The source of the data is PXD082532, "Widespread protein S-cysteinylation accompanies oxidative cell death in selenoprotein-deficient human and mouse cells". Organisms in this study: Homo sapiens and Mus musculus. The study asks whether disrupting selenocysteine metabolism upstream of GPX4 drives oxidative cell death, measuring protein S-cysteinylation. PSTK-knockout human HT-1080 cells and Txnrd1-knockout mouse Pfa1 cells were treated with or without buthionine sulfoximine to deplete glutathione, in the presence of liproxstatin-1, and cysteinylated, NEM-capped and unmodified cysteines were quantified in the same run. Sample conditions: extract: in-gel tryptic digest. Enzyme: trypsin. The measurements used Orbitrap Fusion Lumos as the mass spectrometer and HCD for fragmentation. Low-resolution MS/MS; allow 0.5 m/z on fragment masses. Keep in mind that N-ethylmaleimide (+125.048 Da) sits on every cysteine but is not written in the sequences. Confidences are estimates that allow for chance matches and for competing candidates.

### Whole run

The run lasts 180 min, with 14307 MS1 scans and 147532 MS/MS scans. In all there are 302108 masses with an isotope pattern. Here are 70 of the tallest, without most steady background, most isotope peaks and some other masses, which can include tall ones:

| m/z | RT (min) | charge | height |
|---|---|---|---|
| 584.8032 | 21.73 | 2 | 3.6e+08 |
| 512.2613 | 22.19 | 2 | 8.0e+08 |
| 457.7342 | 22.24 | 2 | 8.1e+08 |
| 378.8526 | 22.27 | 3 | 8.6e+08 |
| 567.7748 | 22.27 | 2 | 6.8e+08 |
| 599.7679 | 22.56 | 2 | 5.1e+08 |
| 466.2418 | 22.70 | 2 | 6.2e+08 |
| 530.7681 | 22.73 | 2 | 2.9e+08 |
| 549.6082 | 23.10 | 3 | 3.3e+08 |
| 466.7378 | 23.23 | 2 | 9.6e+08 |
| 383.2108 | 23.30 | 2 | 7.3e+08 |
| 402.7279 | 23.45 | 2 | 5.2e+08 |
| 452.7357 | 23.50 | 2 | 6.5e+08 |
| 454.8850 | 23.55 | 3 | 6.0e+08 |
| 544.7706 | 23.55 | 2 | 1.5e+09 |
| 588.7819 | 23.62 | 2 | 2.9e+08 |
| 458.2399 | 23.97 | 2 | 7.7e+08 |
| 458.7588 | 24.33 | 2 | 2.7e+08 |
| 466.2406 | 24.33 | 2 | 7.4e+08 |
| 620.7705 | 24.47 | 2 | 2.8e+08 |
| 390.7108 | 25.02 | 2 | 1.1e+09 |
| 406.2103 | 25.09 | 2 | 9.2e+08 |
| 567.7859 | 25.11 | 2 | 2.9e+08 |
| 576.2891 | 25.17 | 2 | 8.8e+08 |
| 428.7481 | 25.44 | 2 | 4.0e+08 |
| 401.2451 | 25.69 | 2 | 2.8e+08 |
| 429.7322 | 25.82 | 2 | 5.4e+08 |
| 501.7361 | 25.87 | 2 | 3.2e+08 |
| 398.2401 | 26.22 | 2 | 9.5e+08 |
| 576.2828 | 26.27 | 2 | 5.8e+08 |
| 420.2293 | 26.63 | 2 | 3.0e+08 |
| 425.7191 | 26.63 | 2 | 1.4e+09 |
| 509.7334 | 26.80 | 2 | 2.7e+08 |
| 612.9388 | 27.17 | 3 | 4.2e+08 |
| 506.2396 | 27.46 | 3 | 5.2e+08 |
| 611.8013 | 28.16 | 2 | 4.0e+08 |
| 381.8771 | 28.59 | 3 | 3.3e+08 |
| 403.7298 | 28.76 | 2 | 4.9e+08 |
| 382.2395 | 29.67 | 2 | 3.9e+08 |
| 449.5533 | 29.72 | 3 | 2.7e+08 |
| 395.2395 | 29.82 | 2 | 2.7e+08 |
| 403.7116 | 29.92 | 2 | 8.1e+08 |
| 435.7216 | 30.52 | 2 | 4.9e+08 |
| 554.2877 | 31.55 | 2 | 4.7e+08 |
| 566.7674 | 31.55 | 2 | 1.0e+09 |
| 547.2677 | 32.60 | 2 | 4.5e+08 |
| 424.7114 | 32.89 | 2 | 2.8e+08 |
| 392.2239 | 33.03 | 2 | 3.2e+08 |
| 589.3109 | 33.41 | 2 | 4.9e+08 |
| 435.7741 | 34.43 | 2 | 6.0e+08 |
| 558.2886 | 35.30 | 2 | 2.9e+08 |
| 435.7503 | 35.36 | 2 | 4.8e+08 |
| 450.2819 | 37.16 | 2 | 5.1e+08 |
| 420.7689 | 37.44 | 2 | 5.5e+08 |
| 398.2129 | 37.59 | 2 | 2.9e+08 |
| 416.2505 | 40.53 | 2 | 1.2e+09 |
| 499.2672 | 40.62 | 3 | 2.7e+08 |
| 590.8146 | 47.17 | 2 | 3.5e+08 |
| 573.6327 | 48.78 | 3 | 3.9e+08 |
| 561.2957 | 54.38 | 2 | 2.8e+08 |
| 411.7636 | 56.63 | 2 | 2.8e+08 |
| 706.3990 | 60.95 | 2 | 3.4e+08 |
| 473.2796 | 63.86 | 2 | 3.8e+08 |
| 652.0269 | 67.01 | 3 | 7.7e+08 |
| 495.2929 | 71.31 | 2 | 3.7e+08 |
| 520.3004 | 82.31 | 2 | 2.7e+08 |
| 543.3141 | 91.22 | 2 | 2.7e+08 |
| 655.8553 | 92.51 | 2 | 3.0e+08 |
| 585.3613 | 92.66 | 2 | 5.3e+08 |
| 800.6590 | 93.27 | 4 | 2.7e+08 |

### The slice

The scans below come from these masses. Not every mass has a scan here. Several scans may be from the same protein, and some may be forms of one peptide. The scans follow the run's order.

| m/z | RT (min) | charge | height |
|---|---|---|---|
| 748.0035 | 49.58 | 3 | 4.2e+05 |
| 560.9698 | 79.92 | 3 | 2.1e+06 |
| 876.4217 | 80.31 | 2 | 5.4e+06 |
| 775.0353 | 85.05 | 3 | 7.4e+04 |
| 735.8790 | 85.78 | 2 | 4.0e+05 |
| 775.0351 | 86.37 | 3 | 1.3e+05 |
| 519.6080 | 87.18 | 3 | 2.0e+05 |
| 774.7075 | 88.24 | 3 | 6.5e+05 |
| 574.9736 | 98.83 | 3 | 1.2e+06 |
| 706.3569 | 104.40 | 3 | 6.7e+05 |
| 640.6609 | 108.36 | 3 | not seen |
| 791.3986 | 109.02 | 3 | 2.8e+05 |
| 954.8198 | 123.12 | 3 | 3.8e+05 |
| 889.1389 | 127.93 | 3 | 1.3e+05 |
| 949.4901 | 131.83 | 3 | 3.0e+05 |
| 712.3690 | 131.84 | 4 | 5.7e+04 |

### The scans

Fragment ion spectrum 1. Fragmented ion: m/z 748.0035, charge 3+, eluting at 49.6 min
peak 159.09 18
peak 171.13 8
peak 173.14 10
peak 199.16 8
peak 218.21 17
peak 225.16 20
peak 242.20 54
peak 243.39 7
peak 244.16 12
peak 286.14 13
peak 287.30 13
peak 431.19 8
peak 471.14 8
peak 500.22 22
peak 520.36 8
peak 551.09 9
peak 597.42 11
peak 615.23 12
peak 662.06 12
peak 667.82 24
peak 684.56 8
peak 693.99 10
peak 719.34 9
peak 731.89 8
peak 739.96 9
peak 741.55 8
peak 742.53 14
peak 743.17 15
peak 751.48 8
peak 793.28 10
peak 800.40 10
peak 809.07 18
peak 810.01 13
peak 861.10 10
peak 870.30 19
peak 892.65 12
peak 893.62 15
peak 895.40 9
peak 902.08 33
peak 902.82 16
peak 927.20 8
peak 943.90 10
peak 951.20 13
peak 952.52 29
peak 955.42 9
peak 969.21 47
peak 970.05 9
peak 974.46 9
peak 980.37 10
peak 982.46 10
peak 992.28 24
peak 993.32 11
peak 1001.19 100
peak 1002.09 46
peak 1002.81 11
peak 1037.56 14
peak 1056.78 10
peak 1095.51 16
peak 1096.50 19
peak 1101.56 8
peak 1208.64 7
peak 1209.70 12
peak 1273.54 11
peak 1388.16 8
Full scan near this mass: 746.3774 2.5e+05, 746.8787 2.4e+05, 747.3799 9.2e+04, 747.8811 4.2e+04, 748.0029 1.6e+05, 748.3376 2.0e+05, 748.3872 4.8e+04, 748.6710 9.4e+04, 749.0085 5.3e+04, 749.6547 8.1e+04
Top hit: LQPTWN[Deamidated]DLGDKYNSM[Oxidation]EDAK
Confidence: 98%
Runners-up: none
From: Thioredoxin domain-containing protein 5 (TXNDC5, Q8NBS9, Homo sapiens)
Fragment matches:
peak 159.09 18 <imm. W>
peak 171.13 8 <?>
peak 173.14 10 <?>
peak 199.16 8 <?>
peak 218.21 17 <y2>
peak 225.16 20 <?>
peak 242.20 54 <b2>
peak 243.39 7 <?>
peak 244.16 12 <?>
peak 286.14 13 <?>
peak 287.30 13 <?>
peak 431.19 8 <?>
peak 471.14 8 <?>
peak 500.22 22 <?>
peak 520.36 8 <?>
peak 551.09 9 <y9 2+>
peak 597.42 11 <?>
peak 615.23 12 <?>
peak 662.06 12 <?>
peak 667.82 24 <y17 3+>
peak 684.56 8 <?>
peak 693.99 10 <y12 2+>
peak 719.34 9 <?>
peak 731.89 8 <?>
peak 739.96 9 <?>
peak 741.55 8 <?>
peak 742.53 14 <?>
peak 743.17 15 <?>
peak 751.48 8 <y13 2+>
peak 793.28 10 <y7-NH3>
peak 800.40 10 <?>
peak 809.07 18 <y14 2+ or b14-NH3 2+>
peak 810.01 13 <?>
peak 861.10 10 <?>
peak 870.30 19 <?>
peak 892.65 12 <?>
peak 893.62 15 <?>
peak 895.40 9 <?>
peak 902.08 33 <y15 2+>
peak 902.82 16 <?>
peak 927.20 8 <?>
peak 943.90 10 <?>
peak 951.20 13 <?>
peak 952.52 29 <y16 2+>
peak 955.42 9 <b16 2+ or y8-H2O>
peak 969.21 47 <b8>
peak 970.05 9 <b8 isotope>
peak 974.46 9 <?>
peak 980.37 10 <?>
peak 982.46 10 <?>
peak 992.28 24 <?>
peak 993.32 11 <?>
peak 1001.19 100 <y17 2+>
peak 1002.09 46 <?>
peak 1002.81 11 <?>
peak 1037.56 14 <?>
peak 1056.78 10 <?>
peak 1095.51 16 <?>
peak 1096.50 19 <?>
peak 1101.56 8 <y9>
peak 1208.64 7 <?>
peak 1209.70 12 <?>
peak 1273.54 11 <y11>
peak 1388.16 8 <?>

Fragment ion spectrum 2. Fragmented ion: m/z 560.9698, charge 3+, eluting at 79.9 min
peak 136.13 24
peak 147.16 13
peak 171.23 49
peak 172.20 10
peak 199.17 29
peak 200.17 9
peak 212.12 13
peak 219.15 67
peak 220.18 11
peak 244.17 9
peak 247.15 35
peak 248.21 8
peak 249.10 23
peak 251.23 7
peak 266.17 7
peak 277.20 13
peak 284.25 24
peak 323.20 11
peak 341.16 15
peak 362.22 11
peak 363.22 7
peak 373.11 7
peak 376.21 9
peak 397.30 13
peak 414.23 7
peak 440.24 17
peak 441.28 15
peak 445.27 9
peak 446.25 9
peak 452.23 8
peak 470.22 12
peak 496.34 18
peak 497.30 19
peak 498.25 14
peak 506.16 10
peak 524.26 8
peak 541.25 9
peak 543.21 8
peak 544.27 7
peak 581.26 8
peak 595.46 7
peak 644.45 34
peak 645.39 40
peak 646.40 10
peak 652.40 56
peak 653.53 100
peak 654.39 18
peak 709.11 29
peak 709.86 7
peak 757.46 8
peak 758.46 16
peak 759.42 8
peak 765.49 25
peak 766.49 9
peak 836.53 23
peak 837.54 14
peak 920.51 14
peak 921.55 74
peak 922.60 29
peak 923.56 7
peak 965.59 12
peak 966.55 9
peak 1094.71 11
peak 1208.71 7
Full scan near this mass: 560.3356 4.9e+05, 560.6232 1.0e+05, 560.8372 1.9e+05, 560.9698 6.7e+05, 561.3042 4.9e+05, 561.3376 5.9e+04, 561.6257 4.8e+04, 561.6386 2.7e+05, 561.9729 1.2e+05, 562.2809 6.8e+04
Top hit: VFEPNEEALGVVLHK
Confidence: 99%
Runners-up: none
From: Mitochondrial import inner membrane translocase subunit TIM44 (TIMM44, O43615, Homo sapiens)
Fragment matches:
peak 136.13 24 <?>
peak 147.16 13 <y1>
peak 171.23 49 <?>
peak 172.20 10 <?>
peak 199.17 29 <y3 2+>
peak 200.17 9 <?>
peak 212.12 13 <?>
peak 219.15 67 <a2>
peak 220.18 11 <?>
peak 244.17 9 <?>
peak 247.15 35 <b2>
peak 248.21 8 <?>
peak 249.10 23 <?>
peak 251.23 7 <?>
peak 266.17 7 <y2-H2O>
peak 277.20 13 <?>
peak 284.25 24 <y2>
peak 323.20 11 <?>
peak 341.16 15 <?>
peak 362.22 11 <?>
peak 363.22 7 <?>
peak 373.11 7 <?>
peak 376.21 9 <b3>
peak 397.30 13 <y3>
peak 414.23 7 <b7-H2O 2+>
peak 440.24 17 <?>
peak 441.28 15 <?>
peak 445.27 9 <a4>
peak 446.25 9 <?>
peak 452.23 8 <?>
peak 470.22 12 <?>
peak 496.34 18 <y4>
peak 497.30 19 <?>
peak 498.25 14 <?>
peak 506.16 10 <?>
peak 524.26 8 <?>
peak 541.25 9 <?>
peak 543.21 8 <?>
peak 544.27 7 <?>
peak 581.26 8 <?>
peak 595.46 7 <y5>
peak 644.45 34 <y12-H2O 2+>
peak 645.39 40 <?>
peak 646.40 10 <?>
peak 652.40 56 <y6>
peak 653.53 100 <y12 2+>
peak 654.39 18 <?>
peak 709.11 29 <?>
peak 709.86 7 <?>
peak 757.46 8 <?>
peak 758.46 16 <?>
peak 759.42 8 <?>
peak 765.49 25 <y7>
peak 766.49 9 <y7 isotope>
peak 836.53 23 <y8>
peak 837.54 14 <y8 isotope>
peak 920.51 14 <?>
peak 921.55 74 <?>
peak 922.60 29 <?>
peak 923.56 7 <?>
peak 965.59 12 <y9>
peak 966.55 9 <y9 isotope>
peak 1094.71 11 <y10>
peak 1208.71 7 <y11>

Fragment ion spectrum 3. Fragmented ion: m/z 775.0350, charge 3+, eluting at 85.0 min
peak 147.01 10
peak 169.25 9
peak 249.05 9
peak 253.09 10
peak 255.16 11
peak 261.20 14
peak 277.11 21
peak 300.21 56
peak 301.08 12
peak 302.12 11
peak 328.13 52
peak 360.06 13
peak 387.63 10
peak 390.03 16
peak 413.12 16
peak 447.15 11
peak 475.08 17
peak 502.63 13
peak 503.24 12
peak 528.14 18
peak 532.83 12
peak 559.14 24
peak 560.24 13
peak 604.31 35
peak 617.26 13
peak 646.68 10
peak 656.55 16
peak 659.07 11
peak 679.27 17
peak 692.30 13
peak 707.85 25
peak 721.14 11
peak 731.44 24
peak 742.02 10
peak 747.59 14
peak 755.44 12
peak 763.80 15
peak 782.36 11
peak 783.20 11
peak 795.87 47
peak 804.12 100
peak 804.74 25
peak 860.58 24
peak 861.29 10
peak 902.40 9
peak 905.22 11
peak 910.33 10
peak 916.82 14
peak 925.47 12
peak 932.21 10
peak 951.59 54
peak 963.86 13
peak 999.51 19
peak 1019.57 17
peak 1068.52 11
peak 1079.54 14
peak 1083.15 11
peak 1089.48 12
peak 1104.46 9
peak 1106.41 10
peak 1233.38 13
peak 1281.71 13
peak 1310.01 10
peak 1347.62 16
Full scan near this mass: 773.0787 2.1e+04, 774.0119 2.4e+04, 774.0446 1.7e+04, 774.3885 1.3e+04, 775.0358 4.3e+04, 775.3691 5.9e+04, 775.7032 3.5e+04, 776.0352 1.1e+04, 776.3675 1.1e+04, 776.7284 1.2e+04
Top hit: CVFELPAEN[Deamidated]DKPHDVEINK
Confidence: 90%
Runners-up: none
From: Vesicle-associated membrane protein-associated protein B/C (VAPB, O95292, Homo sapiens)
Fragment matches:
peak 147.01 10 <y1>
peak 169.25 9 <?>
peak 249.05 9 <?>
peak 253.09 10 <?>
peak 255.16 11 <?>
peak 261.20 14 <y2>
peak 277.11 21 <?>
peak 300.21 56 <a2>
peak 301.08 12 <?>
peak 302.12 11 <?>
peak 328.13 52 <b2>
peak 360.06 13 <?>
peak 387.63 10 <?>
peak 390.03 16 <?>
peak 413.12 16 <?>
peak 447.15 11 <a3>
peak 475.08 17 <?>
peak 502.63 13 <?>
peak 503.24 12 <y4>
peak 528.14 18 <?>
peak 532.83 12 <?>
peak 559.14 24 <?>
peak 560.24 13 <?>
peak 604.31 35 <b4>
peak 617.26 13 <y16 3+>
peak 646.68 10 <?>
peak 656.55 16 <?>
peak 659.07 11 <?>
peak 679.27 17 <?>
peak 692.30 13 <?>
peak 707.85 25 <?>
peak 721.14 11 <?>
peak 731.44 24 <?>
peak 742.02 10 <?>
peak 747.59 14 <?>
peak 755.44 12 <y13 2+>
peak 763.80 15 <?>
peak 782.36 11 <?>
peak 783.20 11 <?>
peak 795.87 47 <?>
peak 804.12 100 <y14 2+ or b13 2+>
peak 804.74 25 <?>
peak 860.58 24 <y15 2+>
peak 861.29 10 <b14 2+>
peak 902.40 9 <?>
peak 905.22 11 <?>
peak 910.33 10 <?>
peak 916.82 14 <?>
peak 925.47 12 <?>
peak 932.21 10 <?>
peak 951.59 54 <y8>
peak 963.86 13 <?>
peak 999.51 19 <?>
peak 1019.57 17 <?>
peak 1068.52 11 <?>
peak 1079.54 14 <y9>
peak 1083.15 11 <?>
peak 1089.48 12 <?>
peak 1104.46 9 <?>
peak 1106.41 10 <?>
peak 1233.38 13 <?>
peak 1281.71 13 <?>
peak 1310.01 10 <?>
peak 1347.62 16 <?>

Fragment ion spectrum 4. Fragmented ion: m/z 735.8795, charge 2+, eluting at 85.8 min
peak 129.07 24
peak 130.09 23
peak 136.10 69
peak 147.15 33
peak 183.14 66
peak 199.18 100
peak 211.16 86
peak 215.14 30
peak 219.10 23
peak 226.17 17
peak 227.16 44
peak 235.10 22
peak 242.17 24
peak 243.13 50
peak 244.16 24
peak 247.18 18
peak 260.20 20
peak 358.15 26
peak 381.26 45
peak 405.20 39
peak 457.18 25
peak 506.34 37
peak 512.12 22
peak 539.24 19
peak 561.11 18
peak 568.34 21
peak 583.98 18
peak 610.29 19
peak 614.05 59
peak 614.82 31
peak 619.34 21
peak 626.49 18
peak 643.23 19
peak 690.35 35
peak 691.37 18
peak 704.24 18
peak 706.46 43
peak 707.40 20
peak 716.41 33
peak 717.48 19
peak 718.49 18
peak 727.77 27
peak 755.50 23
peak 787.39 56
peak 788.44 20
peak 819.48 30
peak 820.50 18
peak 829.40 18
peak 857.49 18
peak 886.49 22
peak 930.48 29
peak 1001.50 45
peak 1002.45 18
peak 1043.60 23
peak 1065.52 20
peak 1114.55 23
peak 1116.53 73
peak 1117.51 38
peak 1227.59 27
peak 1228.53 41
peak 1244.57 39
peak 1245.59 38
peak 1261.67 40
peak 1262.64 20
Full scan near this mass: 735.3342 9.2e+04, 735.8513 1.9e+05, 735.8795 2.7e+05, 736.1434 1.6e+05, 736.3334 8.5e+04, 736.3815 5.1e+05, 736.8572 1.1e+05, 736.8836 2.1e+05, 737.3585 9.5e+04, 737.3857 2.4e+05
Top hit: ILQDDVACDIIK
Confidence: 99%
Runners-up: none
From: KRR1 small subunit processome component homolog (KRR1, Q13601, Homo sapiens)
Fragment matches:
peak 129.07 24 <y1-H2O>
peak 130.09 23 <?>
peak 136.10 69 <?>
peak 147.15 33 <y1>
peak 183.14 66 <?>
peak 199.18 100 <a2>
peak 211.16 86 <?>
peak 215.14 30 <?>
peak 219.10 23 <?>
peak 226.17 17 <?>
peak 227.16 44 <b2>
peak 235.10 22 <?>
peak 242.17 24 <y2-H2O>
peak 243.13 50 <y2-NH3>
peak 244.16 24 <?>
peak 247.18 18 <?>
peak 260.20 20 <y2>
peak 358.15 26 <?>
peak 381.26 45 <?>
peak 405.20 39 <?>
peak 457.18 25 <?>
peak 506.34 37 <?>
peak 512.12 22 <?>
peak 539.24 19 <?>
peak 561.11 18 <?>
peak 568.34 21 <b5-NH3>
peak 583.98 18 <?>
peak 610.29 19 <?>
peak 614.05 59 <?>
peak 614.82 31 <?>
peak 619.34 21 <?>
peak 626.49 18 <?>
peak 643.23 19 <?>
peak 690.35 35 <?>
peak 691.37 18 <?>
peak 704.24 18 <?>
peak 706.46 43 <?>
peak 707.40 20 <?>
peak 716.41 33 <y5>
peak 717.48 19 <y5 isotope>
peak 718.49 18 <?>
peak 727.77 27 <?>
peak 755.50 23 <b7>
peak 787.39 56 <y6>
peak 788.44 20 <y6 isotope>
peak 819.48 30 <?>
peak 820.50 18 <?>
peak 829.40 18 <?>
peak 857.49 18 <?>
peak 886.49 22 <y7>
peak 930.48 29 <?>
peak 1001.50 45 <y8>
peak 1002.45 18 <y8 isotope>
peak 1043.60 23 <?>
peak 1065.52 20 <?>
peak 1114.55 23 <?>
peak 1116.53 73 <y9>
peak 1117.51 38 <y9 isotope>
peak 1227.59 27 <y10-NH3>
peak 1228.53 41 <?>
peak 1244.57 39 <y10>
peak 1245.59 38 <y10 isotope>
peak 1261.67 40 <?>
peak 1262.64 20 <?>

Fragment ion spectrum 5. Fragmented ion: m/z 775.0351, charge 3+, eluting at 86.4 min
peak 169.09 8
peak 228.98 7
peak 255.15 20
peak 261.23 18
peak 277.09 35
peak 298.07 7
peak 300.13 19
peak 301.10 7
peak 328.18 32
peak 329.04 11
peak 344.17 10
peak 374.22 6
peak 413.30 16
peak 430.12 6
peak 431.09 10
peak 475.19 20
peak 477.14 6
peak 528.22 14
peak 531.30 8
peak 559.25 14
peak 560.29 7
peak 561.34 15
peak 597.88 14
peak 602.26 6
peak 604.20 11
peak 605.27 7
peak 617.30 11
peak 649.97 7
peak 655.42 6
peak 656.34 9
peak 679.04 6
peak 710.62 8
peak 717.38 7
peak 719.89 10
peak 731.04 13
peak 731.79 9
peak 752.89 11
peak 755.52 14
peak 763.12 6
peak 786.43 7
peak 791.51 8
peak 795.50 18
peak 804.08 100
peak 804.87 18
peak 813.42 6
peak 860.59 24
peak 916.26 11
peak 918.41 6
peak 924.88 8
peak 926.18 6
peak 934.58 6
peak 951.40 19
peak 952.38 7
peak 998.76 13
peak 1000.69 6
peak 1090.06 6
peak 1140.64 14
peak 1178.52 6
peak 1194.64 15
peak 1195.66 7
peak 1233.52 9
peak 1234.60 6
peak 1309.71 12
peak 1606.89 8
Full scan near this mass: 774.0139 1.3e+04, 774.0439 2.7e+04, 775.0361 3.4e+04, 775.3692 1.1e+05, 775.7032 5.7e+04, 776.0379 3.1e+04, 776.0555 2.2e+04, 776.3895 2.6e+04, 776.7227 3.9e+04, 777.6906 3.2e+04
Same precursor as scan 3. The peaks in common include scan 3's b2, b4, y2, y8, y13 2+, y15 2+ and y16 3+.
Top hit: CVFELPAEN[Deamidated]DKPHDVEINK
Confidence: 95%
Runners-up: none
From: Vesicle-associated membrane protein-associated protein B/C (VAPB, O95292, Homo sapiens)
Fragment matches:
peak 169.09 8 <?>
peak 228.98 7 <?>
peak 255.15 20 <?>
peak 261.23 18 <y2>
peak 277.09 35 <?>
peak 298.07 7 <?>
peak 300.13 19 <a2>
peak 301.10 7 <?>
peak 328.18 32 <b2>
peak 329.04 11 <?>
peak 344.17 10 <?>
peak 374.22 6 <y3>
peak 413.30 16 <?>
peak 430.12 6 <?>
peak 431.09 10 <?>
peak 475.19 20 <b3>
peak 477.14 6 <?>
peak 528.22 14 <?>
peak 531.30 8 <y9-H2O 2+>
peak 559.25 14 <?>
peak 560.29 7 <?>
peak 561.34 15 <?>
peak 597.88 14 <y10 2+>
peak 602.26 6 <?>
peak 604.20 11 <b4>
peak 605.27 7 <?>
peak 617.30 11 <y16 3+>
peak 649.97 7 <?>
peak 655.42 6 <y11 2+>
peak 656.34 9 <?>
peak 679.04 6 <?>
peak 710.62 8 <?>
peak 717.38 7 <?>
peak 719.89 10 <y12 2+>
peak 731.04 13 <?>
peak 731.79 9 <?>
peak 752.89 11 <?>
peak 755.52 14 <y13 2+>
peak 763.12 6 <?>
peak 786.43 7 <a6>
peak 791.51 8 <?>
peak 795.50 18 <?>
peak 804.08 100 <y14 2+ or b13 2+>
peak 804.87 18 <?>
peak 813.42 6 <?>
peak 860.59 24 <y15 2+>
peak 916.26 11 <?>
peak 918.41 6 <?>
peak 924.88 8 <y16 2+>
peak 926.18 6 <?>
peak 934.58 6 <y8-NH3>
peak 951.40 19 <y8>
peak 952.38 7 <y8 isotope>
peak 998.76 13 <y17 2+>
peak 1000.69 6 <?>
peak 1090.06 6 <?>
peak 1140.64 14 <?>
peak 1178.52 6 <?>
peak 1194.64 15 <y10>
peak 1195.66 7 <y10 isotope>
peak 1233.52 9 <?>
peak 1234.60 6 <?>
peak 1309.71 12 <y11>
peak 1606.89 8 <?>

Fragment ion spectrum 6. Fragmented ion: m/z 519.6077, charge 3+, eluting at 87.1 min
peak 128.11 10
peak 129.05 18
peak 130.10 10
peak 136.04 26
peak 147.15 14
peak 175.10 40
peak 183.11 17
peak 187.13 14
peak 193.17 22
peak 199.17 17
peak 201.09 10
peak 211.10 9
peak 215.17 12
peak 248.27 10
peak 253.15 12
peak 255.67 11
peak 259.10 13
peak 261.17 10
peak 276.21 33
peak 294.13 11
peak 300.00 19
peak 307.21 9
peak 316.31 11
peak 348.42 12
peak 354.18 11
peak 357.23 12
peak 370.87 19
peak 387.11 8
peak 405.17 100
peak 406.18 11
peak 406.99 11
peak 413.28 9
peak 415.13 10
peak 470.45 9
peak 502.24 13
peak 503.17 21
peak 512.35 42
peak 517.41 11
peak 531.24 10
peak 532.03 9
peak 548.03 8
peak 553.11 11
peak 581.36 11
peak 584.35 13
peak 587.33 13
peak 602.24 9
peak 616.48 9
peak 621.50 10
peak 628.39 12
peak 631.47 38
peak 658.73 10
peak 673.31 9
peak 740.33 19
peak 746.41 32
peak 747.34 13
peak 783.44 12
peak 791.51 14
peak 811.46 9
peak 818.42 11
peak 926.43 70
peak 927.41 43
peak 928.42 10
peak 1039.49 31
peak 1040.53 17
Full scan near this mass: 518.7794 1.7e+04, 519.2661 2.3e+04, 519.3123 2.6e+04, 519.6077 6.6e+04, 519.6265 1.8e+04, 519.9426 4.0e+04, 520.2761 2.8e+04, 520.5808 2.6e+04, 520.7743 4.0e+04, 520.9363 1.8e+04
Top hit: LRLECADLLETR
Confidence: 99%
Runners-up: none
From: Aspartate--tRNA ligase, mitochondrial (DARS2, Q6PI48, Homo sapiens)
Fragment matches:
peak 128.11 10 <?>
peak 129.05 18 <?>
peak 130.10 10 <?>
peak 136.04 26 <?>
peak 147.15 14 <?>
peak 175.10 40 <y1>
peak 183.11 17 <?>
peak 187.13 14 <?>
peak 193.17 22 <?>
peak 199.17 17 <?>
peak 201.09 10 <?>
peak 211.10 9 <?>
peak 215.17 12 <?>
peak 248.27 10 <?>
peak 253.15 12 <b2-NH3>
peak 255.67 11 <?>
peak 259.10 13 <y2-NH3>
peak 261.17 10 <?>
peak 276.21 33 <y2>
peak 294.13 11 <?>
peak 300.00 19 <?>
peak 307.21 9 <?>
peak 316.31 11 <y5 2+>
peak 348.42 12 <?>
peak 354.18 11 <?>
peak 357.23 12 <?>
peak 370.87 19 <b5 2+>
peak 387.11 8 <?>
peak 405.17 100 <y3>
peak 406.18 11 <?>
peak 406.99 11 <?>
peak 413.28 9 <?>
peak 415.13 10 <?>
peak 470.45 9 <?>
peak 502.24 13 <?>
peak 503.17 21 <?>
peak 512.35 42 <b4>
peak 517.41 11 <?>
peak 531.24 10 <?>
peak 532.03 9 <?>
peak 548.03 8 <?>
peak 553.11 11 <?>
peak 581.36 11 <?>
peak 584.35 13 <?>
peak 587.33 13 <?>
peak 602.24 9 <?>
peak 616.48 9 <?>
peak 621.50 10 <?>
peak 628.39 12 <?>
peak 631.47 38 <y5>
peak 658.73 10 <?>
peak 673.31 9 <?>
peak 740.33 19 <b5>
peak 746.41 32 <y6>
peak 747.34 13 <y6 isotope>
peak 783.44 12 <?>
peak 791.51 14 <?>
peak 811.46 9 <b6>
peak 818.42 11 <?>
peak 926.43 70 <b7>
peak 927.41 43 <b7 isotope>
peak 928.42 10 <?>
peak 1039.49 31 <b8>
peak 1040.53 17 <b8 isotope>

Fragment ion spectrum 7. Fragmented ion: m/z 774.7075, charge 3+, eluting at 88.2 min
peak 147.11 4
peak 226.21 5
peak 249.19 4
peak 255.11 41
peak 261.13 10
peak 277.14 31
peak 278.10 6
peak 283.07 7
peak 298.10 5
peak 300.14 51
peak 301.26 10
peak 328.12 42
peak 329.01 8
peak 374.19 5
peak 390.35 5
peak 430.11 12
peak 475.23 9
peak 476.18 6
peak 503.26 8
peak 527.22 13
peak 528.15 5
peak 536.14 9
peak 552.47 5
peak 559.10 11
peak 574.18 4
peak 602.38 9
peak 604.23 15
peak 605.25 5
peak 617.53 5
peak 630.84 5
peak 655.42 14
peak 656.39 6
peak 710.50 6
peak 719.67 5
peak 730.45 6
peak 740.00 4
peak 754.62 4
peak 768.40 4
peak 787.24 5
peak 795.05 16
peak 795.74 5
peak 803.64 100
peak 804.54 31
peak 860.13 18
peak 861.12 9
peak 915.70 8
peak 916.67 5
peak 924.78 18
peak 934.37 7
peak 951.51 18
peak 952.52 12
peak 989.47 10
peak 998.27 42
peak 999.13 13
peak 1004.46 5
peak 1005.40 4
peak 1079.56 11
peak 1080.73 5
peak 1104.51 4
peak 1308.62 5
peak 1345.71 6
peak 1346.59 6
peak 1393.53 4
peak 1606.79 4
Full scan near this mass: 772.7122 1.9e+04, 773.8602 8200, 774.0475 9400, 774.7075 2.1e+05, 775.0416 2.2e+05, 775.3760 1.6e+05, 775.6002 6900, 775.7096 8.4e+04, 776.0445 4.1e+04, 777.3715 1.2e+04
Against scan 3, the neutral mass is about 0.98 Da lighter. Recurring here: scan 3's b2, b4, y1, y2, y4, y8, y9 and y15 2+.
Top hit: CVFELPAENDKPHDVEINK
Confidence: 99%
Runners-up: none
From: Vesicle-associated membrane protein-associated protein B/C (VAPB, O95292, Homo sapiens)
Fragment matches:
peak 147.11 4 <y1>
peak 226.21 5 <?>
peak 249.19 4 <?>
peak 255.11 41 <?>
peak 261.13 10 <y2>
peak 277.14 31 <?>
peak 278.10 6 <?>
peak 283.07 7 <?>
peak 298.10 5 <?>
peak 300.14 51 <a2>
peak 301.26 10 <?>
peak 328.12 42 <b2>
peak 329.01 8 <?>
peak 374.19 5 <y3>
peak 390.35 5 <?>
peak 430.11 12 <?>
peak 475.23 9 <b3>
peak 476.18 6 <?>
peak 503.26 8 <y4>
peak 527.22 13 <?>
peak 528.15 5 <?>
peak 536.14 9 <y14 3+ or b13 3+>
peak 552.47 5 <?>
peak 559.10 11 <?>
peak 574.18 4 <?>
peak 602.38 9 <y5>
peak 604.23 15 <b4>
peak 605.25 5 <b4 isotope>
peak 617.53 5 <?>
peak 630.84 5 <?>
peak 655.42 14 <?>
peak 656.39 6 <?>
peak 710.50 6 <y12-H2O 2+>
peak 719.67 5 <?>
peak 730.45 6 <?>
peak 740.00 4 <?>
peak 754.62 4 <?>
peak 768.40 4 <?>
peak 787.24 5 <?>
peak 795.05 16 <?>
peak 795.74 5 <?>
peak 803.64 100 <y14 2+ or b13 2+>
peak 804.54 31 <?>
peak 860.13 18 <y15 2+>
peak 861.12 9 <?>
peak 915.70 8 <?>
peak 916.67 5 <?>
peak 924.78 18 <y16 2+>
peak 934.37 7 <y8-NH3>
peak 951.51 18 <y8>
peak 952.52 12 <y8 isotope>
peak 989.47 10 <y17-NH3 2+ or y17-H2O 2+>
peak 998.27 42 <y17 2+>
peak 999.13 13 <?>
peak 1004.46 5 <?>
peak 1005.40 4 <?>
peak 1079.56 11 <y9>
peak 1080.73 5 <y9 isotope>
peak 1104.51 4 <?>
peak 1308.62 5 <y11>
peak 1345.71 6 <?>
peak 1346.59 6 <?>
peak 1393.53 4 <?>
peak 1606.79 4 <?>

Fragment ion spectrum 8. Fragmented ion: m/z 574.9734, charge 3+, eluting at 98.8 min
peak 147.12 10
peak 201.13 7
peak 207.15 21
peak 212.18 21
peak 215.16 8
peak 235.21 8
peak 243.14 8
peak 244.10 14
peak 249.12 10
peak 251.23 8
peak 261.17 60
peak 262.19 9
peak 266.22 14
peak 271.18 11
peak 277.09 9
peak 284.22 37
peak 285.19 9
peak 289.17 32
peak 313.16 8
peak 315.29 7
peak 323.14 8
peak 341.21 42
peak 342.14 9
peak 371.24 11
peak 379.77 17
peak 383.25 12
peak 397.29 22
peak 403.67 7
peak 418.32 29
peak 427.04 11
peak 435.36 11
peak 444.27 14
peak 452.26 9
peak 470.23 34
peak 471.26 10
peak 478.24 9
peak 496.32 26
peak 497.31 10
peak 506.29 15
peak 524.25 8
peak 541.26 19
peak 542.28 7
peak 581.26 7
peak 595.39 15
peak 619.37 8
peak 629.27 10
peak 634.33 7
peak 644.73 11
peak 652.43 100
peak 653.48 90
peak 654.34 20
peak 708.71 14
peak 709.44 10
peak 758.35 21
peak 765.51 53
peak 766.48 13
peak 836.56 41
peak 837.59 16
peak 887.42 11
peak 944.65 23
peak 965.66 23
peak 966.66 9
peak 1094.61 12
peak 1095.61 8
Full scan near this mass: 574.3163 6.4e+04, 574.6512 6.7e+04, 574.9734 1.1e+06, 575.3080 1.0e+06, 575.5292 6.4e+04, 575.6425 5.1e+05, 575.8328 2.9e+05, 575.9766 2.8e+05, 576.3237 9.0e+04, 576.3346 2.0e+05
Against scan 2, this peptide measures about 42.01 Da heavier. The peaks in common include scan 2's y3, y4, y5, y6, y7, y8, y9 and y10. Shifted by that mass: that scan's b2 to 289.17.
Top hit: [Acetyl]-VFEPNEEALGVVLHK
Confidence: 90%
Runners-up: none
From: Mitochondrial import inner membrane translocase subunit TIM44 (TIMM44, O43615, Homo sapiens)
Fragment matches:
peak 147.12 10 <y1>
peak 201.13 7 <?>
peak 207.15 21 <?>
peak 212.18 21 <?>
peak 215.16 8 <?>
peak 235.21 8 <?>
peak 243.14 8 <?>
peak 244.10 14 <?>
peak 249.12 10 <?>
peak 251.23 8 <?>
peak 261.17 60 <a2>
peak 262.19 9 <?>
peak 266.22 14 <y2-H2O>
peak 271.18 11 <b2-H2O>
peak 277.09 9 <?>
peak 284.22 37 <y2>
peak 285.19 9 <?>
peak 289.17 32 <b2>
peak 313.16 8 <?>
peak 315.29 7 <b5 2+>
peak 323.14 8 <?>
peak 341.21 42 <?>
peak 342.14 9 <?>
peak 371.24 11 <?>
peak 379.77 17 <?>
peak 383.25 12 <y7 2+>
peak 397.29 22 <y3>
peak 403.67 7 <y11 3+>
peak 418.32 29 <?>
peak 427.04 11 <?>
peak 435.36 11 <b7-H2O 2+>
peak 444.27 14 <b7 2+>
peak 452.26 9 <?>
peak 470.23 34 <?>
peak 471.26 10 <?>
peak 478.24 9 <?>
peak 496.32 26 <y4>
peak 497.31 10 <y4 isotope>
peak 506.29 15 <?>
peak 524.25 8 <?>
peak 541.26 19 <?>
peak 542.28 7 <?>
peak 581.26 7 <?>
peak 595.39 15 <y5>
peak 619.37 8 <?>
peak 629.27 10 <b5>
peak 634.33 7 <y6-H2O>
peak 644.73 11 <?>
peak 652.43 100 <y6>
peak 653.48 90 <?>
peak 654.34 20 <?>
peak 708.71 14 <?>
peak 709.44 10 <?>
peak 758.35 21 <b6>
peak 765.51 53 <y7>
peak 766.48 13 <y7 isotope>
peak 836.56 41 <y8>
peak 837.59 16 <y8 isotope>
peak 887.42 11 <b7>
peak 944.65 23 <?>
peak 965.66 23 <y9>
peak 966.66 9 <y9 isotope>
peak 1094.61 12 <y10>
peak 1095.61 8 <y10 isotope>

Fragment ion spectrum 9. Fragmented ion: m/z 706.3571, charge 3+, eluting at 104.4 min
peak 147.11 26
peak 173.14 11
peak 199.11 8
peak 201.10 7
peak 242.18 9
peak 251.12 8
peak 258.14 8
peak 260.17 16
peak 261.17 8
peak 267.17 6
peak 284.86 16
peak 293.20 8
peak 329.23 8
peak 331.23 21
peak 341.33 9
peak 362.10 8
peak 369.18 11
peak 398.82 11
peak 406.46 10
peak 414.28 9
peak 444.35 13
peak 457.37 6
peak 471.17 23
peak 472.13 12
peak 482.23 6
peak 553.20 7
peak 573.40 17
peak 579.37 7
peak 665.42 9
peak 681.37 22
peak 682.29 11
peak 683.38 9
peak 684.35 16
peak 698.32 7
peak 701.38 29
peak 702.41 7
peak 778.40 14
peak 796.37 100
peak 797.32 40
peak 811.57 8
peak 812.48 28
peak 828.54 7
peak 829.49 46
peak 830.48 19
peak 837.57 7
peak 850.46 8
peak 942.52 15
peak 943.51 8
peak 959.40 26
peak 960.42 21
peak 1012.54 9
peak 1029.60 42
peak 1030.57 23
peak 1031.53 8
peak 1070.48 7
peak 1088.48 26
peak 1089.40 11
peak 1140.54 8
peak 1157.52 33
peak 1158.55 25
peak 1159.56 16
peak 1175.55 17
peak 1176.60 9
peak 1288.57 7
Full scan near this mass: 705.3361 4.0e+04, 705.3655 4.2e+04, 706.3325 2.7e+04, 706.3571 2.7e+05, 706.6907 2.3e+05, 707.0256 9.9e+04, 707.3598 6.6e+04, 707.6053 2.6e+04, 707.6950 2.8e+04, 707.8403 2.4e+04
Top hit: [Acetyl]-HSFGPLDYESLQQELALK
Confidence: 35%
Runners-up: none
From: Isoform 3 of Glutaminase kidney isoform, mitochondrial (GLS, O94925-3, Homo sapiens) (or a close relative), if the peptide is right
Fragment matches:
peak 147.11 26 <y1>
peak 173.14 11 <?>
peak 199.11 8 <?>
peak 201.10 7 <?>
peak 242.18 9 <y2-H2O>
peak 251.12 8 <?>
peak 258.14 8 <?>
peak 260.17 16 <y2>
peak 261.17 8 <?>
peak 267.17 6 <b2>
peak 284.86 16 <b5 2+>
peak 293.20 8 <?>
peak 329.23 8 <?>
peak 331.23 21 <y3>
peak 341.33 9 <b6 2+>
peak 362.10 8 <?>
peak 369.18 11 <?>
peak 398.82 11 <b7 2+>
peak 406.46 10 <?>
peak 414.28 9 <b3>
peak 444.35 13 <y4>
peak 457.37 6 <?>
peak 471.17 23 <b4>
peak 472.13 12 <?>
peak 482.23 6 <?>
peak 553.20 7 <?>
peak 573.40 17 <y5>
peak 579.37 7 <b10-H2O 2+>
peak 665.42 9 <?>
peak 681.37 22 <b6>
peak 682.29 11 <b6 isotope>
peak 683.38 9 <?>
peak 684.35 16 <y6-NH3>
peak 698.32 7 <?>
peak 701.38 29 <y6>
peak 702.41 7 <y6 isotope>
peak 778.40 14 <b7-H2O>
peak 796.37 100 <b7>
peak 797.32 40 <b7 isotope>
peak 811.57 8 <y7-H2O>
peak 812.48 28 <y7-NH3>
peak 828.54 7 <b14-H2O 2+>
peak 829.49 46 <y7>
peak 830.48 19 <y7 isotope>
peak 837.57 7 <b14 2+>
peak 850.46 8 <?>
peak 942.52 15 <y8>
peak 943.51 8 <y8 isotope>
peak 959.40 26 <b8>
peak 960.42 21 <?>
peak 1012.54 9 <y9-NH3>
peak 1029.60 42 <y9>
peak 1030.57 23 <y9 isotope>
peak 1031.53 8 <?>
peak 1070.48 7 <b9-H2O>
peak 1088.48 26 <b9>
peak 1089.40 11 <b9 isotope>
peak 1140.54 8 <?>
peak 1157.52 33 <b10-H2O>
peak 1158.55 25 <?>
peak 1159.56 16 <?>
peak 1175.55 17 <b10>
peak 1176.60 9 <b10 isotope>
peak 1288.57 7 <b11>

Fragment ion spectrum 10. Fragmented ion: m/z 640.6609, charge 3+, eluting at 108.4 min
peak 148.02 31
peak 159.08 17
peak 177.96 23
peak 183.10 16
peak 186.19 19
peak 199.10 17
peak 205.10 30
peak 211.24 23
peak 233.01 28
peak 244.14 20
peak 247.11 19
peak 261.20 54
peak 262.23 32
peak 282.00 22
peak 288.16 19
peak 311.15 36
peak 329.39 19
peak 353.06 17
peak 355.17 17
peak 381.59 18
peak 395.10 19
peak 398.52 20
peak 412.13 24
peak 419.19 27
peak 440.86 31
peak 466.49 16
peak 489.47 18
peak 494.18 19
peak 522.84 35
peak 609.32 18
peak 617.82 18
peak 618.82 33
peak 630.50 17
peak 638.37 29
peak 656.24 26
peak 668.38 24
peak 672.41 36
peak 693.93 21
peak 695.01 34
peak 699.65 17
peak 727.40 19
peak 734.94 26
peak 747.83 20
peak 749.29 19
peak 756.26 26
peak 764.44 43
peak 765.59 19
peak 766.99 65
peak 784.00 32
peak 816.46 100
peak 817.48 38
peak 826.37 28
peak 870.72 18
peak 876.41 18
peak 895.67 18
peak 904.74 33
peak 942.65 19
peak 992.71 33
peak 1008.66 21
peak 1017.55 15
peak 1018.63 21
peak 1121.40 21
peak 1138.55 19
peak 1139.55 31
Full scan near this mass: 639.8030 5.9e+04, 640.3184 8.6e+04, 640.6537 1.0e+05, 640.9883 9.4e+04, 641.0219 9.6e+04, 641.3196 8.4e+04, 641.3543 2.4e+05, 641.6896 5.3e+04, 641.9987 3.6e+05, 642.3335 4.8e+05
Top hit: no confident match

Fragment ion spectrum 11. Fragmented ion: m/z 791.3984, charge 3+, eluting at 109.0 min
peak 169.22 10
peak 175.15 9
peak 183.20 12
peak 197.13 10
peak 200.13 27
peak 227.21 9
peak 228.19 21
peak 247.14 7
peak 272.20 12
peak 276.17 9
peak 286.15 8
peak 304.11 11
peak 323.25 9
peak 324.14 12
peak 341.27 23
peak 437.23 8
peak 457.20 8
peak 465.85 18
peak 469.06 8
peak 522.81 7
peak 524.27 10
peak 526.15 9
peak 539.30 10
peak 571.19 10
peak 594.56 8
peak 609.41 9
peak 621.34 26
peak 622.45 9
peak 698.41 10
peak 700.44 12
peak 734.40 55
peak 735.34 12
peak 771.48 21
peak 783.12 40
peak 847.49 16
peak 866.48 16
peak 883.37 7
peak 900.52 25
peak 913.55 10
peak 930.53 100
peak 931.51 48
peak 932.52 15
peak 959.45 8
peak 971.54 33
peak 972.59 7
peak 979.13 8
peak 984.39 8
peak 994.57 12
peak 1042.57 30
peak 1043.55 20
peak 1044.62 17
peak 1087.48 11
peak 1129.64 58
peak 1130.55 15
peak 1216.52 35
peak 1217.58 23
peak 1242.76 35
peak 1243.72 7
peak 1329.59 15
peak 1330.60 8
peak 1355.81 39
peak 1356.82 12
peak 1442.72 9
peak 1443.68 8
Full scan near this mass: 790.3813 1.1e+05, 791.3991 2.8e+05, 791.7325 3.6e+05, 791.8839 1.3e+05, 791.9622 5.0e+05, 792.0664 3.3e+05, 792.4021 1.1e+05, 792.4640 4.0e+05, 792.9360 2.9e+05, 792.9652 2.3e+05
Top hit: [Acetyl]-NFAADHFNQEILPVFLNANR
Confidence: 75%
Runners-up: none
From: Aspartate--tRNA ligase, mitochondrial (DARS2, Q6PI48, Homo sapiens), if the peptide is right
Fragment matches:
peak 169.22 10 <?>
peak 175.15 9 <y1>
peak 183.20 12 <?>
peak 197.13 10 <?>
peak 200.13 27 <?>
peak 227.21 9 <?>
peak 228.19 21 <?>
peak 247.14 7 <?>
peak 272.20 12 <?>
peak 276.17 9 <a2>
peak 286.15 8 <b2-H2O>
peak 304.11 11 <b2>
peak 323.25 9 <?>
peak 324.14 12 <?>
peak 341.27 23 <?>
peak 437.23 8 <?>
peak 457.20 8 <y4-NH3>
peak 465.85 18 <y8 2+>
peak 469.06 8 <?>
peak 522.81 7 <?>
peak 524.27 10 <?>
peak 526.15 9 <?>
peak 539.30 10 <?>
peak 571.19 10 <?>
peak 594.56 8 <?>
peak 609.41 9 <?>
peak 621.34 26 <?>
peak 622.45 9 <?>
peak 698.41 10 <b6 or y12-H2O 2+>
peak 700.44 12 <?>
peak 734.40 55 <y6>
peak 735.34 12 <y6 isotope>
peak 771.48 21 <?>
peak 783.12 40 <?>
peak 847.49 16 <?>
peak 866.48 16 <?>
peak 883.37 7 <?>
peak 900.52 25 <?>
peak 913.55 10 <y8-NH3>
peak 930.53 100 <y8>
peak 931.51 48 <y8 isotope>
peak 932.52 15 <?>
peak 959.45 8 <b8>
peak 971.54 33 <?>
peak 972.59 7 <?>
peak 979.13 8 <?>
peak 984.39 8 <?>
peak 994.57 12 <?>
peak 1042.57 30 <b18 2+>
peak 1043.55 20 <?>
peak 1044.62 17 <?>
peak 1087.48 11 <b9>
peak 1129.64 58 <?>
peak 1130.55 15 <?>
peak 1216.52 35 <b10>
peak 1217.58 23 <b10 isotope>
peak 1242.76 35 <?>
peak 1243.72 7 <?>
peak 1329.59 15 <b11>
peak 1330.60 8 <b11 isotope>
peak 1355.81 39 <?>
peak 1356.82 12 <?>
peak 1442.72 9 <b12>
peak 1443.68 8 <b12 isotope>

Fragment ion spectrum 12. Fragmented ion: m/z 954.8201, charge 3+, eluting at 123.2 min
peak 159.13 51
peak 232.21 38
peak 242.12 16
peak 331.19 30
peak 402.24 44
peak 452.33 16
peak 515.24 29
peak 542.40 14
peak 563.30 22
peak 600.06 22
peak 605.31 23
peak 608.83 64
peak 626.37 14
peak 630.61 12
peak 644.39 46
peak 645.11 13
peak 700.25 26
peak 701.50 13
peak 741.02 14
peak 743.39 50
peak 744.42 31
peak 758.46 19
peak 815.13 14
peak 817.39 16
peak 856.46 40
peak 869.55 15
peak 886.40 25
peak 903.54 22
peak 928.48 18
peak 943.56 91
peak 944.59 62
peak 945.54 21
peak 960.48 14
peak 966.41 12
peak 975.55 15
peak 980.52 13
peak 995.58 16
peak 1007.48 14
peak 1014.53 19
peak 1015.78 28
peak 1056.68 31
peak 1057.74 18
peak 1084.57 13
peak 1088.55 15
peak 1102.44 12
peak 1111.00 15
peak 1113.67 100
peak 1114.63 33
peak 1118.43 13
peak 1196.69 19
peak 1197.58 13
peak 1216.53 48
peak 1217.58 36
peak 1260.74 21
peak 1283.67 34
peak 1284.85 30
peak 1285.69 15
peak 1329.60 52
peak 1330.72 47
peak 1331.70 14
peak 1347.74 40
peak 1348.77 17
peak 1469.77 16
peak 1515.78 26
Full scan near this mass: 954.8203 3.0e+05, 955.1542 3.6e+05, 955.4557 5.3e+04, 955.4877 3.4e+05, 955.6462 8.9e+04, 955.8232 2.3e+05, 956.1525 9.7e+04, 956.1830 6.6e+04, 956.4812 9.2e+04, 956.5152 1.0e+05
Top hit: LQGTHYSVQSDIWSM[Oxidation]GLSLVELAVGR
Confidence: 99%
Runners-up: none
From: Dual specificity mitogen-activated protein kinase kinase 2 (MAP2K2, P36507, Homo sapiens)
Fragment matches:
peak 159.13 51 <imm. W>
peak 232.21 38 <y2>
peak 242.12 16 <b2>
peak 331.19 30 <y3>
peak 402.24 44 <y4>
peak 452.33 16 <?>
peak 515.24 29 <y5>
peak 542.40 14 <?>
peak 563.30 22 <?>
peak 600.06 22 <?>
peak 605.31 23 <?>
peak 608.83 64 <b11 2+>
peak 626.37 14 <y6-H2O>
peak 630.61 12 <?>
peak 644.39 46 <y6>
peak 645.11 13 <?>
peak 700.25 26 <b6>
peak 701.50 13 <?>
peak 741.02 14 <?>
peak 743.39 50 <y7>
peak 744.42 31 <y7 isotope>
peak 758.46 19 <b13 2+ or y14-H2O 2+>
peak 815.13 14 <y15-H2O 2+>
peak 817.39 16 <?>
peak 856.46 40 <y8>
peak 869.55 15 <?>
peak 886.40 25 <b8>
peak 903.54 22 <?>
peak 928.48 18 <?>
peak 943.56 91 <y9>
peak 944.59 62 <y9 isotope>
peak 945.54 21 <?>
peak 960.48 14 <b17 2+>
peak 966.41 12 <?>
peak 975.55 15 <?>
peak 980.52 13 <?>
peak 995.58 16 <?>
peak 1007.48 14 <?>
peak 1014.53 19 <b9>
peak 1015.78 28 <?>
peak 1056.68 31 <y10>
peak 1057.74 18 <y10 isotope>
peak 1084.57 13 <b10-NH3>
peak 1088.55 15 <?>
peak 1102.44 12 <?>
peak 1111.00 15 <?>
peak 1113.67 100 <y11>
peak 1114.63 33 <y11 isotope>
peak 1118.43 13 <?>
peak 1196.69 19 <?>
peak 1197.58 13 <?>
peak 1216.53 48 <b11>
peak 1217.58 36 <b11 isotope>
peak 1260.74 21 <y12>
peak 1283.67 34 <?>
peak 1284.85 30 <?>
peak 1285.69 15 <?>
peak 1329.60 52 <b12>
peak 1330.72 47 <b12 isotope>
peak 1331.70 14 <?>
peak 1347.74 40 <y13>
peak 1348.77 17 <y13 isotope>
peak 1469.77 16 <?>
peak 1515.78 26 <b13 or y14-H2O>

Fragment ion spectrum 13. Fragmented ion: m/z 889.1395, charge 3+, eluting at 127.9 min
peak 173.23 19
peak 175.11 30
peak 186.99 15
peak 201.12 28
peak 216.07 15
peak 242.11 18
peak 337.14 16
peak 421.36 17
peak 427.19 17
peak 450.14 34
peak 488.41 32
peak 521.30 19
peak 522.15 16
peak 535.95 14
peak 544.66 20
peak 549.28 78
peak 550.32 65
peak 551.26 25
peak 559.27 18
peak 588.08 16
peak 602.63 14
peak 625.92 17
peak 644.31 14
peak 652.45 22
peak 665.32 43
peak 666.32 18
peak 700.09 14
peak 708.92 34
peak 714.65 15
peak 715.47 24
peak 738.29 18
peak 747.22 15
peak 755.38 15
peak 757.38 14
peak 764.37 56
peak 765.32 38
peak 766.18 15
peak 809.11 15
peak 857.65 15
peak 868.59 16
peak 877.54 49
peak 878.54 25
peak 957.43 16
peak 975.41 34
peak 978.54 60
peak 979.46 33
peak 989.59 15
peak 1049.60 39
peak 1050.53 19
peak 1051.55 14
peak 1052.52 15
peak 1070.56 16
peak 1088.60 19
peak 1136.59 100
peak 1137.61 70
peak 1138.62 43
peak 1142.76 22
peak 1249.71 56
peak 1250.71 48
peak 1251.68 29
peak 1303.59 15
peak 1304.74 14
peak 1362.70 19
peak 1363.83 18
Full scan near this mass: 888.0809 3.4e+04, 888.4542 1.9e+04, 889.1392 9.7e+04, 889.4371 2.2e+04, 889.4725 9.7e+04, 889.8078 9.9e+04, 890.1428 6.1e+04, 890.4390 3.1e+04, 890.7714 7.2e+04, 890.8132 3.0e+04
Top hit: AQHIVPCTISQLLSATLVDEVFR
Confidence: 99%
Runners-up: none
From: Replication protein A 32 kDa subunit (RPA2, P15927, Homo sapiens)
Fragment matches:
peak 173.23 19 <?>
peak 175.11 30 <y1>
peak 186.99 15 <?>
peak 201.12 28 <?>
peak 216.07 15 <?>
peak 242.11 18 <?>
peak 337.14 16 <b3>
peak 421.36 17 <y3>
peak 427.19 17 <?>
peak 450.14 34 <b4>
peak 488.41 32 <b8 2+>
peak 521.30 19 <a5>
peak 522.15 16 <?>
peak 535.95 14 <?>
peak 544.66 20 <?>
peak 549.28 78 <b5>
peak 550.32 65 <y4>
peak 551.26 25 <y4 isotope>
peak 559.27 18 <?>
peak 588.08 16 <?>
peak 602.63 14 <?>
peak 625.92 17 <?>
peak 644.31 14 <?>
peak 652.45 22 <b11 2+>
peak 665.32 43 <y5>
peak 666.32 18 <y5 isotope>
peak 700.09 14 <b12-H2O 2+>
peak 708.92 34 <b12 2+>
peak 714.65 15 <?>
peak 715.47 24 <?>
peak 738.29 18 <?>
peak 747.22 15 <?>
peak 755.38 15 <?>
peak 757.38 14 <?>
peak 764.37 56 <y6>
peak 765.32 38 <?>
peak 766.18 15 <?>
peak 809.11 15 <b14 2+>
peak 857.65 15 <?>
peak 868.59 16 <?>
peak 877.54 49 <y7>
peak 878.54 25 <y7 isotope>
peak 957.43 16 <b8-H2O>
peak 975.41 34 <b8>
peak 978.54 60 <y8>
peak 979.46 33 <y8 isotope>
peak 989.59 15 <?>
peak 1049.60 39 <y9>
peak 1050.53 19 <y9 isotope>
peak 1051.55 14 <?>
peak 1052.52 15 <?>
peak 1070.56 16 <b9-H2O>
peak 1088.60 19 <b9>
peak 1136.59 100 <y10>
peak 1137.61 70 <y10 isotope>
peak 1138.62 43 <?>
peak 1142.76 22 <?>
peak 1249.71 56 <y11>
peak 1250.71 48 <y11 isotope>
peak 1251.68 29 <?>
peak 1303.59 15 <b11>
peak 1304.74 14 <b11 isotope>
peak 1362.70 19 <y12>
peak 1363.83 18 <y12 isotope>

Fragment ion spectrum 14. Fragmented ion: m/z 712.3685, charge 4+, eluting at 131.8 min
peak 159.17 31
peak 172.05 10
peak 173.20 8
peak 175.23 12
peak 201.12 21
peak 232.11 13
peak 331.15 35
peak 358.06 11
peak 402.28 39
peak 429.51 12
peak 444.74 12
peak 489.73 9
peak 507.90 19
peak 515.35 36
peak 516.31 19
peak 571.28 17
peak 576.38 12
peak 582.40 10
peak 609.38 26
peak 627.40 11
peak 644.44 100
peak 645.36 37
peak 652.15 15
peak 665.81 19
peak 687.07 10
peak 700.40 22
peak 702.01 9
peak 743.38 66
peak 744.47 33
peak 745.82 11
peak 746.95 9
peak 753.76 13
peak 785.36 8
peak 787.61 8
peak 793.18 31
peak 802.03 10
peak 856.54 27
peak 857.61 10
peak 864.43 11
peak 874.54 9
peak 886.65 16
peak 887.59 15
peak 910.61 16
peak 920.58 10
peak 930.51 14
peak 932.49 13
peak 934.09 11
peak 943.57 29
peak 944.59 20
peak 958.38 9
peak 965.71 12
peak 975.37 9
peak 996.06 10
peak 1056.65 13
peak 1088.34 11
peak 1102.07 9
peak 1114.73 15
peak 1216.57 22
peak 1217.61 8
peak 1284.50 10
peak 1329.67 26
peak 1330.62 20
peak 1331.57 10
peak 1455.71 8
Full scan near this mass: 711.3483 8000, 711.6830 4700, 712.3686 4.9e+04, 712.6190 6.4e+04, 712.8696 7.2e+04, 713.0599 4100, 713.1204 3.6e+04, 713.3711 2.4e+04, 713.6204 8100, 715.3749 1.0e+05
Against scan 12, this peptide measures about 15.99 Da lighter. Recurring here: scan 12's y3, y4, y5, y6, y7, y8, y9 and y10.
Top hit: LQGTHYSVQSDIWSMGLSLVELAVGR
Confidence: 99%
Runners-up: none
From: Dual specificity mitogen-activated protein kinase kinase 2 (MAP2K2, P36507, Homo sapiens)
Fragment matches:
peak 159.17 31 <imm. W>
peak 172.05 10 <?>
peak 173.20 8 <?>
peak 175.23 12 <y1>
peak 201.12 21 <?>
peak 232.11 13 <y2>
peak 331.15 35 <y3>
peak 358.06 11 <?>
peak 402.28 39 <y4>
peak 429.51 12 <?>
peak 444.74 12 <?>
peak 489.73 9 <?>
peak 507.90 19 <b9 2+>
peak 515.35 36 <y5>
peak 516.31 19 <?>
peak 571.28 17 <?>
peak 576.38 12 <?>
peak 582.40 10 <?>
peak 609.38 26 <?>
peak 627.40 11 <y6-NH3>
peak 644.44 100 <y6>
peak 645.36 37 <y6 isotope>
peak 652.15 15 <?>
peak 665.81 19 <?>
peak 687.07 10 <?>
peak 700.40 22 <b6>
peak 702.01 9 <?>
peak 743.38 66 <y7>
peak 744.47 33 <y7 isotope>
peak 745.82 11 <?>
peak 746.95 9 <?>
peak 753.76 13 <?>
peak 785.36 8 <?>
peak 787.61 8 <?>
peak 793.18 31 <b14-H2O 2+>
peak 802.03 10 <b14 2+>
peak 856.54 27 <y8>
peak 857.61 10 <y8 isotope>
peak 864.43 11 <?>
peak 874.54 9 <?>
peak 886.65 16 <?>
peak 887.59 15 <?>
peak 910.61 16 <?>
peak 920.58 10 <?>
peak 930.51 14 <?>
peak 932.49 13 <?>
peak 934.09 11 <?>
peak 943.57 29 <y9>
peak 944.59 20 <y9 isotope>
peak 958.38 9 <?>
peak 965.71 12 <?>
peak 975.37 9 <?>
peak 996.06 10 <b18 2+>
peak 1056.65 13 <y10>
peak 1088.34 11 <?>
peak 1102.07 9 <b20 2+>
peak 1114.73 15 <?>
peak 1216.57 22 <b11>
peak 1217.61 8 <b11 isotope>
peak 1284.50 10 <?>
peak 1329.67 26 <b12>
peak 1330.62 20 <b12 isotope>
peak 1331.57 10 <?>
peak 1455.71 8 <?>

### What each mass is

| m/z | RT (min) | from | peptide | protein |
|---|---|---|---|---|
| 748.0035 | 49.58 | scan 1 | LQPTWN[Deamidated]DLGDKYNSM[Oxidation]EDAK | TXNDC5 |
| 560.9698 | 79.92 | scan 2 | VFEPNEEALGVVLHK | TIMM44 |
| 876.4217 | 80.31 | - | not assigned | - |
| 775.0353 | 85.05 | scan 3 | CVFELPAEN[Deamidated]DKPHDVEINK | VAPB |
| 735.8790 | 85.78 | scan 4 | ILQDDVACDIIK | KRR1 |
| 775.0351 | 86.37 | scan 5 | CVFELPAEN[Deamidated]DKPHDVEINK | VAPB |
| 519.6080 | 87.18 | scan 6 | LRLECADLLETR | DARS2 |
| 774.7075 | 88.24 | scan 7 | CVFELPAENDKPHDVEINK | VAPB |
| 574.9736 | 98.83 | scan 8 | [Acetyl]-VFEPNEEALGVVLHK | TIMM44 |
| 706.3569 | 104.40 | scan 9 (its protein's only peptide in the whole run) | [Acetyl]-HSFGPLDYESLQQELALK (only a guess) | GLS (or a close relative), if the peptide is right (rests on one peptide) |
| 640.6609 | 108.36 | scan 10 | not assigned | - |
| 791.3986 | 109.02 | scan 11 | [Acetyl]-NFAADHFNQEILPVFLNANR (uncertain) | DARS2, if the peptide is right |
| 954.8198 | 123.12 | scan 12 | LQGTHYSVQSDIWSM[Oxidation]GLSLVELAVGR | MAP2K2 |
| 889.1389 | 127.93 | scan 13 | AQHIVPCTISQLLSATLVDEVFR | RPA2 |
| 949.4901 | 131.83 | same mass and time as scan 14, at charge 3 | LQGTHYSVQSDIWSMGLSLVELAVGR | MAP2K2 |
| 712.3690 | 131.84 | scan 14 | LQGTHYSVQSDIWSMGLSLVELAVGR | MAP2K2 |